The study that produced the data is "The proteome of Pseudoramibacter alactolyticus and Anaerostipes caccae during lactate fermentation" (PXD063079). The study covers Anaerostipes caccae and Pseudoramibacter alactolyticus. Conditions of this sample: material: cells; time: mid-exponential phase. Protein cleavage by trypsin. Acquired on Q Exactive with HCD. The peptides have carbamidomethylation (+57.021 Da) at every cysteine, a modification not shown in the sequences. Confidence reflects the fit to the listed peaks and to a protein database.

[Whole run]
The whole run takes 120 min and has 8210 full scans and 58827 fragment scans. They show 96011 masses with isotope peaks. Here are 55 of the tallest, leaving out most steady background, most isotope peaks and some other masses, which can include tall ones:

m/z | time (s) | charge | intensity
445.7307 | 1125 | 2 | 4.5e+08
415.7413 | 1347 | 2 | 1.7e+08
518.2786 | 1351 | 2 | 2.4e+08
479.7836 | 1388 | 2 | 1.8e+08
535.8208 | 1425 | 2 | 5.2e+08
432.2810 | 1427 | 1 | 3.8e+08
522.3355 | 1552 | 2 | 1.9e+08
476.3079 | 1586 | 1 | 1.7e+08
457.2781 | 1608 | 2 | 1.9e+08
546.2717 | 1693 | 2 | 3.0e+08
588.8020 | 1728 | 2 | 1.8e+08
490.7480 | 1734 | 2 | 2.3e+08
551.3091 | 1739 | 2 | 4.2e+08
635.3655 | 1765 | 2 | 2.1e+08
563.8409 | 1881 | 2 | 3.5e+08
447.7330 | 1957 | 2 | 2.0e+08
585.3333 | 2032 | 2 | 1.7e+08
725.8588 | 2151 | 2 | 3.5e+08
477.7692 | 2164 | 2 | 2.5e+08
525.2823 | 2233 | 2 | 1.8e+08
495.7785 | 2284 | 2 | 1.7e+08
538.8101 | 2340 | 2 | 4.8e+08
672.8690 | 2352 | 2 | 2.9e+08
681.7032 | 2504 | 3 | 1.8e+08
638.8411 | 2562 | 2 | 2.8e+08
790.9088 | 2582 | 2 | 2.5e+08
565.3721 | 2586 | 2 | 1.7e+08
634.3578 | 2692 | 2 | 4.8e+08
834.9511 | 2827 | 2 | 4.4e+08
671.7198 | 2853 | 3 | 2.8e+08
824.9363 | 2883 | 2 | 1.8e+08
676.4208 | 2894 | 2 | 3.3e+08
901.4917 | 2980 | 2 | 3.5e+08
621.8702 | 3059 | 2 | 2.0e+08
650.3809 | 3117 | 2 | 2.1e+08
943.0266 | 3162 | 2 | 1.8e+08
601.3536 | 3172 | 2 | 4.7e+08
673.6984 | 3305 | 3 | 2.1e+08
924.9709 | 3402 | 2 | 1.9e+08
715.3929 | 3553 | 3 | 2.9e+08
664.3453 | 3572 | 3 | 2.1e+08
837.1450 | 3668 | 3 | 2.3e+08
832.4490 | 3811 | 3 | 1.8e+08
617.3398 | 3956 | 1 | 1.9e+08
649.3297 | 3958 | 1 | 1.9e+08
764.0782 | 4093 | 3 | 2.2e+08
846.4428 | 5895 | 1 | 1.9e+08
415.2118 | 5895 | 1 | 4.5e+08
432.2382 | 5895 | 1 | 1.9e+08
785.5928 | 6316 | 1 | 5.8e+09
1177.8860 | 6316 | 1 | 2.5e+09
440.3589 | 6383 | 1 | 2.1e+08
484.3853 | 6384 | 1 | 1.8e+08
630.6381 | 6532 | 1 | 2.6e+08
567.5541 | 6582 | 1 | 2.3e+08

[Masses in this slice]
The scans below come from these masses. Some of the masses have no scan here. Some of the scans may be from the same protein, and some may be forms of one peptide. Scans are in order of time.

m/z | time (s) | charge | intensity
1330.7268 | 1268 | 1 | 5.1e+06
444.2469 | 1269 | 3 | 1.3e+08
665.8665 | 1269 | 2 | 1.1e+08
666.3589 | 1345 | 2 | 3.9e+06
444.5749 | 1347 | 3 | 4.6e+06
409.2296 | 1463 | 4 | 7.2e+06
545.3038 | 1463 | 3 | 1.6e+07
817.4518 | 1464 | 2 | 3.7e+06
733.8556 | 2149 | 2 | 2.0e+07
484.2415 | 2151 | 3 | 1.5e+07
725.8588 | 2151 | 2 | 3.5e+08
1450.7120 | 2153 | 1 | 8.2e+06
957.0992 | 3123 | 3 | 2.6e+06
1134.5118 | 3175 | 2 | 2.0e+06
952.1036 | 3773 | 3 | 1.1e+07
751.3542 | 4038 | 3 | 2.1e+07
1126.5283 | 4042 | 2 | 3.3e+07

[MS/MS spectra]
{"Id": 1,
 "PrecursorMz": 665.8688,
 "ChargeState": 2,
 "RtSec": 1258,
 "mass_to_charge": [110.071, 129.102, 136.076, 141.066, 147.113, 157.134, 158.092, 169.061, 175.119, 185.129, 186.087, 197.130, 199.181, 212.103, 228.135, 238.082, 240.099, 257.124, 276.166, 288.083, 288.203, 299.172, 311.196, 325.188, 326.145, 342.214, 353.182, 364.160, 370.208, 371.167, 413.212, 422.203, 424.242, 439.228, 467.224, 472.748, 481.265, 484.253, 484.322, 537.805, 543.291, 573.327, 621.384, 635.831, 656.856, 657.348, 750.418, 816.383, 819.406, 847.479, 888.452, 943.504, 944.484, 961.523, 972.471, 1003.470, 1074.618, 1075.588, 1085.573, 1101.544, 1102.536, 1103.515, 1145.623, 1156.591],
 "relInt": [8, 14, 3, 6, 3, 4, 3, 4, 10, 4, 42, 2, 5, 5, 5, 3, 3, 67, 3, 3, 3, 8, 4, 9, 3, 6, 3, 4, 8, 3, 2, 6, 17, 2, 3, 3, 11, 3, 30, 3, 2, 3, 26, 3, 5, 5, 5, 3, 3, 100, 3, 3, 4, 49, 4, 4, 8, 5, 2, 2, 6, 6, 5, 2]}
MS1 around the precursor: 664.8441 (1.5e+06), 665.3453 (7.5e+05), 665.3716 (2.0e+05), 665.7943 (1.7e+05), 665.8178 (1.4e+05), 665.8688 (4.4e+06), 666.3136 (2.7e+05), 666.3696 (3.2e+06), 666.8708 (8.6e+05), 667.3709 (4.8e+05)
Likeliest peptide: ANALNPEHPVLR
ID confidence: 99%
Other possibilities: none found
Marked peaks:
110.07: immonium H
157.13: AL-CO internal
158.09: a2
169.06: b2-NH3
175.12: y1
185.13: AL internal
186.09: b2
197.13: PV internal
212.10: NP internal
228.14: LN internal
240.10: b3-NH3
257.12: b3
288.20: y2
299.17: NAL internal
325.19: LNP internal
342.21: a4
353.18: b4-NH3
364.16: PEH internal
370.21: b4
413.21: NALN internal
424.24: y7++
467.22: b5-NH3
472.75: y8-NH3++
481.27: y8++
484.25: b5
484.32: y4
537.81: y9++
573.33: y10++
621.38: y5
656.86: parent-H2O++
657.35: parent-NH3++
750.42: y6
847.48: y7
943.50: y8-H2O
944.48: y8-NH3
961.52: y8
1074.62: y9

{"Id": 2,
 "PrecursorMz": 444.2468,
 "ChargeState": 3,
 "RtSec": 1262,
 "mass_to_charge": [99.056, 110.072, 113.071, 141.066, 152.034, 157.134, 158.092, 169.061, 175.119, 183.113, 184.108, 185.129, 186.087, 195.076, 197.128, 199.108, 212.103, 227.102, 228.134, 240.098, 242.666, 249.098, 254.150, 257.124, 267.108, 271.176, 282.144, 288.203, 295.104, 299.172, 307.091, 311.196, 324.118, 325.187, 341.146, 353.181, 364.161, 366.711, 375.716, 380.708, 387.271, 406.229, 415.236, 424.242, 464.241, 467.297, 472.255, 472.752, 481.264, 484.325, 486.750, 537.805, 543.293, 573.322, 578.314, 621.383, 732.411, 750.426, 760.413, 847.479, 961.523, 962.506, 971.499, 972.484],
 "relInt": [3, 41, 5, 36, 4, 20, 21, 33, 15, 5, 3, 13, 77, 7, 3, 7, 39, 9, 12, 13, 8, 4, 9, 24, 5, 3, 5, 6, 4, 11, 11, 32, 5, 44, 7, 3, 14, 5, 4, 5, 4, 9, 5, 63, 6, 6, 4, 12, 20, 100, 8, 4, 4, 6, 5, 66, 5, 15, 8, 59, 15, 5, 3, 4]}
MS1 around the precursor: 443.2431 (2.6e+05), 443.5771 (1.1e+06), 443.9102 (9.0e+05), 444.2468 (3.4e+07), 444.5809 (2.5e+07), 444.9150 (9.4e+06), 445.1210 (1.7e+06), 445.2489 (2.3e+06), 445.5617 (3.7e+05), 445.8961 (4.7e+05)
The same neutral mass as scan 1, at another charge and at about the same time. Recurring here: scan 1's y5, y6, y7, y7++, y8, y8++, y9++ and y10++.
Likeliest peptide: ANALNPEHPVLR
ID confidence: 99%
Other possibilities: none found
Marked peaks:
110.07: immonium H
157.13: AL-CO internal
158.09: a2
169.06: b2-NH3
175.12: y1
184.11: NP-CO internal
185.13: AL internal
186.09: b2
197.13: PV internal
199.11: PE-CO internal
212.10: NP internal
227.10: PE internal
228.13: LN internal
240.10: b3-NH3
242.67: y4++
249.10: EH-H2O internal
257.12: b3
267.11: EH internal
271.18: y2-NH3
288.20: y2
299.17: NAL internal
311.20: y5++
325.19: LNP internal
341.15: NPE internal
353.18: b4-NH3
364.16: PEH internal
366.71: y6-H2O++
375.72: y6++
387.27: y3
415.24: y7-H2O++
424.24: y7++
467.30: y4-NH3
472.26: y8-H2O++
472.75: y8-NH3++
481.26: y8++
484.33: y4
537.81: y9++
573.32: y10++
621.38: y5
732.41: y6-H2O
750.43: y6
847.48: y7
961.52: y8

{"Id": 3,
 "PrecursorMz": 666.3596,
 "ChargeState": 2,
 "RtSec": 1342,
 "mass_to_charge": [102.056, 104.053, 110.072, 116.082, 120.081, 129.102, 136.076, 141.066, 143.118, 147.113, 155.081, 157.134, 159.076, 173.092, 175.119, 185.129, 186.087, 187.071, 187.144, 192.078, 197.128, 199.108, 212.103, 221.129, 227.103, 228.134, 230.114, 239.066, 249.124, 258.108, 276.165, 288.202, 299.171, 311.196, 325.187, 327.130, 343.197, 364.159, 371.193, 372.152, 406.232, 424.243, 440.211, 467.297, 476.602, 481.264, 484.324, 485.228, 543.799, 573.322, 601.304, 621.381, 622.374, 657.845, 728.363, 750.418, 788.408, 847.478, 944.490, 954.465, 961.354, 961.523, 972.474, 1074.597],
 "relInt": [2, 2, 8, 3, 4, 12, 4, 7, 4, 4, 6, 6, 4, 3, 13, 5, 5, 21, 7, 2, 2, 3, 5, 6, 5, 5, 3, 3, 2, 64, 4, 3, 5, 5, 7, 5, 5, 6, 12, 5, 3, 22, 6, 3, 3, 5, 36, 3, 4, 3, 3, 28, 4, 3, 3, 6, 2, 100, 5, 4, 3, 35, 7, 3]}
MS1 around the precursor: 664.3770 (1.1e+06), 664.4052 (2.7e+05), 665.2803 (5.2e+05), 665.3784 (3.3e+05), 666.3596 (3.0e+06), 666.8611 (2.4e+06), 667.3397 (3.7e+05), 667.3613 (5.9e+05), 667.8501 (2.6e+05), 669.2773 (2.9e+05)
Against scan 1, this peptide measures about 0.98 Da heavier. Recurring here: that scan's y5, y6, y7, y7++, y8, y8++, y9 and y10++. Shifted by that mass: that scan's b2 to 187.07, b3 to 258.11, b4 to 371.19.
Likeliest peptide: AN[Deamidated]ALNPEHPVLR
ID confidence: 98%
Other possibilities: none found
Marked peaks:
102.06: immonium E
110.07: immonium H
157.13: AL-CO internal
159.08: a2
175.12: y1
185.13: AL internal
187.07: b2
197.13: PV internal
199.11: PE-CO internal
212.10: NP internal
227.10: PE internal
228.13: LN internal
230.11: a3
258.11: b3
288.20: y2
299.17: ALN internal
325.19: LNP internal
343.20: a4
364.16: PEH internal
371.19: b4
424.24: y7++
467.30: y4-NH3
481.26: y8++
484.32: y4
573.32: y10++
621.38: y5
657.85: parent-NH3++
750.42: y6
847.48: y7
944.49: y8-NH3
961.52: y8
1074.60: y9

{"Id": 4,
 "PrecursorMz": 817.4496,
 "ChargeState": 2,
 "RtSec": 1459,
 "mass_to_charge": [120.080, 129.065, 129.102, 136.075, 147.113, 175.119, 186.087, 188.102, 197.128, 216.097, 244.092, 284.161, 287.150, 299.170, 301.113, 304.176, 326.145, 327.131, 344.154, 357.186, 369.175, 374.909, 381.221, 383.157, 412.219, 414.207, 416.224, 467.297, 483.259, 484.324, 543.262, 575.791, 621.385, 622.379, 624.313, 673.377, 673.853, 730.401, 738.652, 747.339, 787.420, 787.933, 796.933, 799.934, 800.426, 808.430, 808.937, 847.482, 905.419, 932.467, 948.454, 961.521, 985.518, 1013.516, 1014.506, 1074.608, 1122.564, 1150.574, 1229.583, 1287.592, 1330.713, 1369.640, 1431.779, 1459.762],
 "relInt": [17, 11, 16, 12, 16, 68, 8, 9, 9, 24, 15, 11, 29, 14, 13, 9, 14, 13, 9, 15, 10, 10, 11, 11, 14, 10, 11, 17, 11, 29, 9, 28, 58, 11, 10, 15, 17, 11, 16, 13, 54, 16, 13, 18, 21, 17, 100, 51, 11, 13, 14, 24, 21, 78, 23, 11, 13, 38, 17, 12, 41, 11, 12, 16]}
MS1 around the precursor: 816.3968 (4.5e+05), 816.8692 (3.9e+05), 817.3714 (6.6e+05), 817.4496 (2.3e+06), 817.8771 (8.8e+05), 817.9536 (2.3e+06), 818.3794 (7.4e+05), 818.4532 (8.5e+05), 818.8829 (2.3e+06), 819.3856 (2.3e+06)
Against scan 1, the neutral mass is about 303.16 Da heavier. The peaks in common include scan 1's y1, y4, y5, y7, y8 and y9. Shifted by that mass: scan 1's b4 to 673.38 (b6 here), b5 to 787.42 (b7 here).
Likeliest peptide: FRANALNPEHPVLR
ID confidence: 99%
Other possibilities: none found
Marked peaks:
120.08: immonium F
175.12: y1
186.09: AN internal
197.13: PV internal
287.15: b2-NH3
299.17: NAL internal
304.18: b2
467.30: y4-NH3
484.32: y4
543.26: b5-NH3
575.79: b10++
621.39: y5
624.31: b11++
673.38: b6
673.85: b12++
730.40: b13++
787.42: b7
808.94: parent-NH3++
847.48: y7
961.52: y8
985.52: a9
1013.52: b9
1074.61: y9
1150.57: b10
1330.71: y12
1431.78: a13
1459.76: b13

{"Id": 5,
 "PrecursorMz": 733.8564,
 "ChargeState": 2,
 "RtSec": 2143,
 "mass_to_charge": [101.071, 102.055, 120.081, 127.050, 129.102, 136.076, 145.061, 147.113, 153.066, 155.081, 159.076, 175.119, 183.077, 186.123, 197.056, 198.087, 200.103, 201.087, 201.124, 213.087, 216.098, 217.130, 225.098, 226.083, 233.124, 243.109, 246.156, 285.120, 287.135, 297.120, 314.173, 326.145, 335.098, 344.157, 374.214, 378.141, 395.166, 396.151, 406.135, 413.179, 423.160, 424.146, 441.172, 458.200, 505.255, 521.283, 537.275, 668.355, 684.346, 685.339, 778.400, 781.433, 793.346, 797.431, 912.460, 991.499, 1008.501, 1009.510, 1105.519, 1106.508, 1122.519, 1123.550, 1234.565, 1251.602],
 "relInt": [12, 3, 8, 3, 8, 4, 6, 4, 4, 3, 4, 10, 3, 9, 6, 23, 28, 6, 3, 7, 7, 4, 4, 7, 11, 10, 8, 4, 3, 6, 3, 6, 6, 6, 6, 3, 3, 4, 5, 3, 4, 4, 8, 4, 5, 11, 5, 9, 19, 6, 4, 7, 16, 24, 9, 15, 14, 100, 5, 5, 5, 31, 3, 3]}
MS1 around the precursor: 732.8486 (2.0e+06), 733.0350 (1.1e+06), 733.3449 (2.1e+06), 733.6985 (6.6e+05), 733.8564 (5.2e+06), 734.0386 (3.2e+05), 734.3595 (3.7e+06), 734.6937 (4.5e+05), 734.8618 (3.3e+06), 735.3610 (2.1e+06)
Likeliest peptide: none found

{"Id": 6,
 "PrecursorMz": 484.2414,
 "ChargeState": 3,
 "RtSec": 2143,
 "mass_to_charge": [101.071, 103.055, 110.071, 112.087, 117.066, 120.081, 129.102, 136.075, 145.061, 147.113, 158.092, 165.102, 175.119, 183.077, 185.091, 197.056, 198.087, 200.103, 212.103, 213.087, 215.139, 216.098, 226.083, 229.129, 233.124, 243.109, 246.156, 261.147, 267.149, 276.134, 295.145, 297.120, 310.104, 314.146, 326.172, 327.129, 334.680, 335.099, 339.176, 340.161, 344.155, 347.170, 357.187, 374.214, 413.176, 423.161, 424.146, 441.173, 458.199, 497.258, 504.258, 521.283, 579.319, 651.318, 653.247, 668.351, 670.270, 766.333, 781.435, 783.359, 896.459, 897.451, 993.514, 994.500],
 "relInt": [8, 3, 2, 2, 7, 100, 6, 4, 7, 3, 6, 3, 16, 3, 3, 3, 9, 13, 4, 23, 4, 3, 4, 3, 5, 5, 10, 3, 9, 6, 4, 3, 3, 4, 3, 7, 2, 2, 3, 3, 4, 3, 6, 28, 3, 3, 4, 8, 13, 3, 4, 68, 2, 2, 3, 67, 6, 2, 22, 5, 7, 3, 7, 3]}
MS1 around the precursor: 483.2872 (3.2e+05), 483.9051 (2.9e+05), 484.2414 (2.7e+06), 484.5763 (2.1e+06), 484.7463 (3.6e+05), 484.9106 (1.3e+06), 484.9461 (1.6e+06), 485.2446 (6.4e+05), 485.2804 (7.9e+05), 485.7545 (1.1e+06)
Likeliest peptide: GSAQNPDIFFQAR
ID confidence: 99%
Other possibilities: none found
Marked peaks:
101.07: immonium Q
112.09: immonium R-NH3
117.07: a2
120.08: immonium F
145.06: b2
158.09: y1-NH3
175.12: y1
185.09: PD-CO internal
198.09: b3-H2O
200.10: AQ internal
212.10: NP internal
213.09: PD internal
216.10: b3
229.13: y2-NH3
243.11: QN internal
246.16: y2
261.15: y4++
267.15: FF-CO internal
276.13: FQ internal
295.15: FF internal
314.15: AQN internal
326.17: PDI internal
327.13: b4-NH3
334.68: y5++
340.16: QNP internal
344.16: b4
347.17: FQA internal
357.19: y3-NH3
374.21: y3
441.17: b5-NH3
458.20: b5
497.26: y8++
504.26: y4-NH3
521.28: y4
651.32: y5-NH3
653.25: b7-NH3
668.35: y5
766.33: b8-NH3
781.44: y6
783.36: b8
896.46: y7
993.51: y8

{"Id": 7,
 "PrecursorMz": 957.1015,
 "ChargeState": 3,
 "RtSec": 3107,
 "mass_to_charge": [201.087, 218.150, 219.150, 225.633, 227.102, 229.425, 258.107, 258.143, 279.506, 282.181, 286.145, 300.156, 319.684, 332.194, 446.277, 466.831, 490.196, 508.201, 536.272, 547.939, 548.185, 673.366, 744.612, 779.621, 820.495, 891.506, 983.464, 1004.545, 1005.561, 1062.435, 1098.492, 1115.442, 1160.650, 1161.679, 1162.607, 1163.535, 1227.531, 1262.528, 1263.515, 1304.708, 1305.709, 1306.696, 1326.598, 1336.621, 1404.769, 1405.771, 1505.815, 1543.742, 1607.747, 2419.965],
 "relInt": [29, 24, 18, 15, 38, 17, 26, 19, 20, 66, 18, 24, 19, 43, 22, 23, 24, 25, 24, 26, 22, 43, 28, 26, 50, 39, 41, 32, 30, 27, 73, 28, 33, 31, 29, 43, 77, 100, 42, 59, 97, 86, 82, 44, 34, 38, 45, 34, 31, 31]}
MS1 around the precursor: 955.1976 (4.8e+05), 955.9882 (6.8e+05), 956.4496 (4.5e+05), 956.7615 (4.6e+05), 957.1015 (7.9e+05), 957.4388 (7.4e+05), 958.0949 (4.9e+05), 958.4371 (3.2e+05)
Likeliest peptide: EACNKYYDAFPAIVEDYM[Oxidation]NQVNAK
ID confidence: 90%
Other possibilities: none found
Marked peaks:
201.09: b2
218.15: y2
282.18: PAI internal
332.19: y3
673.37: y6
983.46: y8
1098.49: y9
1115.44: b9
1163.54: y10-CH4SO
1227.53: y10
1262.53: b10
1326.60: y11

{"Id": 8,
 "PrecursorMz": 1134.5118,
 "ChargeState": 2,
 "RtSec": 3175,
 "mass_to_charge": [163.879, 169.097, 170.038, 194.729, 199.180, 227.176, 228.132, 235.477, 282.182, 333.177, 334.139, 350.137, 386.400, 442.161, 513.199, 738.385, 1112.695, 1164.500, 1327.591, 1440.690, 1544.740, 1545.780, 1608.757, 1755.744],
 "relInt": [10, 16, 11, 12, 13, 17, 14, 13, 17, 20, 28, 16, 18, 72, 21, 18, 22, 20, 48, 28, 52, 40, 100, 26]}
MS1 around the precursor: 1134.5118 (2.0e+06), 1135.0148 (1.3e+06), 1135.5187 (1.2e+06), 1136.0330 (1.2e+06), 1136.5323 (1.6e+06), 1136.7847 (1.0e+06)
Likeliest peptide: YYDAFPAIVEDYM[Oxidation]NQVN[Deamidated]AK
ID confidence: 75%
Other possibilities: YYDAFPAIVEDYM[Oxidation]N[Deamidated]QVNAK [5%]
Marked peaks, taking the likeliest candidate:
169.10: PA internal
228.13: QV internal
282.18: PAI internal
333.18: y3
334.14: DAF internal
350.14: YDA internal
442.16: b3
513.20: b4
1327.59: y11
1608.76: y14

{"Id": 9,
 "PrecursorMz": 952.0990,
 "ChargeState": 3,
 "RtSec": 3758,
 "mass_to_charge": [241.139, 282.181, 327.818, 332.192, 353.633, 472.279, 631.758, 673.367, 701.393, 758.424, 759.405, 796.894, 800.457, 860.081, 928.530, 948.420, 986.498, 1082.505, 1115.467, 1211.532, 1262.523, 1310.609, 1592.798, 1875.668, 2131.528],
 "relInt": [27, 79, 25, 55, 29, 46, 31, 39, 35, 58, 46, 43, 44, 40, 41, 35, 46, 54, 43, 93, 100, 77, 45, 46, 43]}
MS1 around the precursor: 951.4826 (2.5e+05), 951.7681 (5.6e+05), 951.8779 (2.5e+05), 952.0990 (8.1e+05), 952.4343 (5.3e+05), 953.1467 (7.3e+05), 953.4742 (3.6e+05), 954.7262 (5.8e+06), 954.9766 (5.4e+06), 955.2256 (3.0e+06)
Likeliest peptide: EACNKYYDAFPAIVEDYMNQVNAK picked at isotope +1
ID confidence: 90%
Other possibilities: none found
Marked peaks:
282.18: PAI internal
332.19: y3
631.76: b10++
673.37: y6
1082.51: y9
1115.47: b9
1211.53: y10
1262.52: b10
1310.61: y11

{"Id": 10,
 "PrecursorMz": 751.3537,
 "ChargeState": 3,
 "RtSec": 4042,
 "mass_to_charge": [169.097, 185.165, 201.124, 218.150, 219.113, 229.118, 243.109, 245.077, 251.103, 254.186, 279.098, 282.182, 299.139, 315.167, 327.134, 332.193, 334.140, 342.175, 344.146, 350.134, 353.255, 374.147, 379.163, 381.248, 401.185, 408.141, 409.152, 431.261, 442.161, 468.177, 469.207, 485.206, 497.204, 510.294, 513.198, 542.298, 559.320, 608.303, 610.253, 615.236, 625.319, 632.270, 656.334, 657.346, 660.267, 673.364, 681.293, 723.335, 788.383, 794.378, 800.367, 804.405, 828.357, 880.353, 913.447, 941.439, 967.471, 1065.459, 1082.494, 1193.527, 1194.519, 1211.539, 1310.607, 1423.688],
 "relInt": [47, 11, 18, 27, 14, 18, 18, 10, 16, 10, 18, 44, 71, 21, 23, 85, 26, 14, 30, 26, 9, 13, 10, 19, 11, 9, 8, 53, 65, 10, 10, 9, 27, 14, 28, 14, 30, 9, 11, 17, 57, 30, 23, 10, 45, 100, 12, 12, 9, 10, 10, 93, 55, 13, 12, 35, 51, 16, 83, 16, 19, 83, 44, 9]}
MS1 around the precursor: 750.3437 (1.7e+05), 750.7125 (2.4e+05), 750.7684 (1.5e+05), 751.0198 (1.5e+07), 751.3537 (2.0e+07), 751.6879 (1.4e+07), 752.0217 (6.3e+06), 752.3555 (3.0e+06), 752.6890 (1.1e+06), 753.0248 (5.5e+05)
Likeliest peptide: YYDAFPAIVEDYMNQVNAK picked at isotope +1
ID confidence: 99%
Other possibilities: none found
Marked peaks:
169.10: PA internal
201.12: y2-NH3
218.15: y2
219.11: AF internal
229.12: VE internal
243.11: NQ internal
245.08: ED internal
251.10: YD-CO internal
279.10: YD internal
282.18: PAI internal
299.14: a2
315.17: y3-NH3
327.13: b2
332.19: y3
334.14: DAF internal
342.18: NQV internal
344.15: VED internal
350.13: YDA internal
374.15: MNQ internal
381.25: PAIV internal
408.14: EDY internal
409.15: YMN internal
431.26: y4
442.16: b3
485.21: a4
497.20: YDAF internal
510.29: PAIVE internal
513.20: b4
542.30: y5-NH3
559.32: y5
625.32: PAIVED internal
632.27: a5
656.33: y6-NH3
660.27: b5
673.36: y6
800.37: a7
804.41: y7
828.36: b7
913.45: a8
941.44: b8
967.47: y8
1065.46: y9-NH3
1082.49: y9
1193.53: y10-H2O
1194.52: y10-NH3
1211.54: y10
1310.61: y11
1423.69: y12

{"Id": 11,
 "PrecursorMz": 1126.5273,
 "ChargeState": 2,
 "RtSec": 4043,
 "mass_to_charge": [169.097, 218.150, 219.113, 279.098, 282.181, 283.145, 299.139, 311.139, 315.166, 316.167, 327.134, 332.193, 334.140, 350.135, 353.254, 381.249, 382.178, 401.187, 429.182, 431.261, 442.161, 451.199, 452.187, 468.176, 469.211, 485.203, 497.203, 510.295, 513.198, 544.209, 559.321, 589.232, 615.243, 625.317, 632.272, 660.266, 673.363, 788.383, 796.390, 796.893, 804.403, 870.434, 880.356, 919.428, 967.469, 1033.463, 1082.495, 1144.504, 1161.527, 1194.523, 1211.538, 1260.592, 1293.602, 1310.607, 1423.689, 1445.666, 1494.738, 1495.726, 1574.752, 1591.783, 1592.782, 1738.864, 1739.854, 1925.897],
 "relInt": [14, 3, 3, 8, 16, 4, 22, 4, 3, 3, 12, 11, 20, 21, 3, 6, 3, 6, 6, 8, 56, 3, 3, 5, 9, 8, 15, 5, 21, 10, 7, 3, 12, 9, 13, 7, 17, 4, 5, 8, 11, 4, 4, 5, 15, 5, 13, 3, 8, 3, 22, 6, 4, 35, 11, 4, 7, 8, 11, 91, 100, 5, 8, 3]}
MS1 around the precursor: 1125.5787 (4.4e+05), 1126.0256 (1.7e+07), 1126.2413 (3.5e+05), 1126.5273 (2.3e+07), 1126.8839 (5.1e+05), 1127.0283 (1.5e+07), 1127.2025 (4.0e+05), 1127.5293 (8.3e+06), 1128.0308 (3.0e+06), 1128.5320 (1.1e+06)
Likeliest peptide: YYDAFPAIVEDYMNQVNAK picked at isotope +1
ID confidence: 99%
Other possibilities: none found
Marked peaks:
169.10: PA internal
218.15: y2
219.11: AF internal
279.10: YD internal
282.18: PAI internal
299.14: a2
315.17: y3-NH3
316.17: AFP internal
327.13: b2
332.19: y3
334.14: DAF internal
350.14: YDA internal
381.25: PAIV internal
431.26: y4
442.16: b3
485.20: a4
497.20: YDAF internal
510.30: PAIVE internal
513.20: b4
559.32: y5
625.32: PAIVED internal
632.27: a5
660.27: b5
673.36: y6
796.39: y14++
796.89: y14++ 13C
804.40: y7
967.47: y8
1082.50: y9
1211.54: y10
1310.61: y11
1423.69: y12
1494.74: y13
1574.75: y14-NH3
1591.78: y14
1592.78: y14 13C

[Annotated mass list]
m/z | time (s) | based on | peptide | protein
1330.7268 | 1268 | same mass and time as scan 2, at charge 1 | ANALNPEHPVLR | nifJ
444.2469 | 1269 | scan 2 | ANALNPEHPVLR | nifJ
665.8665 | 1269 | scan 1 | ANALNPEHPVLR | nifJ
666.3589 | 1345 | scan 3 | AN[Deamidated]ALNPEHPVLR | nifJ
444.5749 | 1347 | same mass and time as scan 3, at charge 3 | AN[Deamidated]ALNPEHPVLR | nifJ
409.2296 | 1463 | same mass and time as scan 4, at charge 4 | FRANALNPEHPVLR | nifJ
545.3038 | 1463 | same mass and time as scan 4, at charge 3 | FRANALNPEHPVLR | nifJ
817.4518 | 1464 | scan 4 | FRANALNPEHPVLR | nifJ
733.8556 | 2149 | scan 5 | unassigned | -
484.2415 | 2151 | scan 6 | GSAQNPDIFFQAR | nifJ
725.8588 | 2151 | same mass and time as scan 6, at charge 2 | GSAQNPDIFFQAR | nifJ
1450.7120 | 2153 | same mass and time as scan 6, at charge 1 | GSAQNPDIFFQAR | nifJ
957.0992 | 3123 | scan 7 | EACNKYYDAFPAIVEDYM[Oxidation]NQVNAK | nifJ
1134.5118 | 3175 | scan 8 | YYDAFPAIVEDYM[Oxidation]NQVN[Deamidated]AK (uncertain) | nifJ, if the peptide is right
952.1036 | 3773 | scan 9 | EACNKYYDAFPAIVEDYMNQVNAK picked at isotope +1 | nifJ
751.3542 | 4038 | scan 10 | YYDAFPAIVEDYMNQVNAK picked at isotope +1 | nifJ
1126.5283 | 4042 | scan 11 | YYDAFPAIVEDYMNQVNAK picked at isotope +1 | nifJ

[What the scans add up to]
- Scans 1, 2, 3, 4, 6, 7, 9, 10 and 11: 5 peptides of Pyruvate:ferredoxin oxidoreductase (nifJ, B0MBA7, Anaerostipes caccae). These scans cover residues 203-253 of its 1174 residues. Scan 8 may belong here too.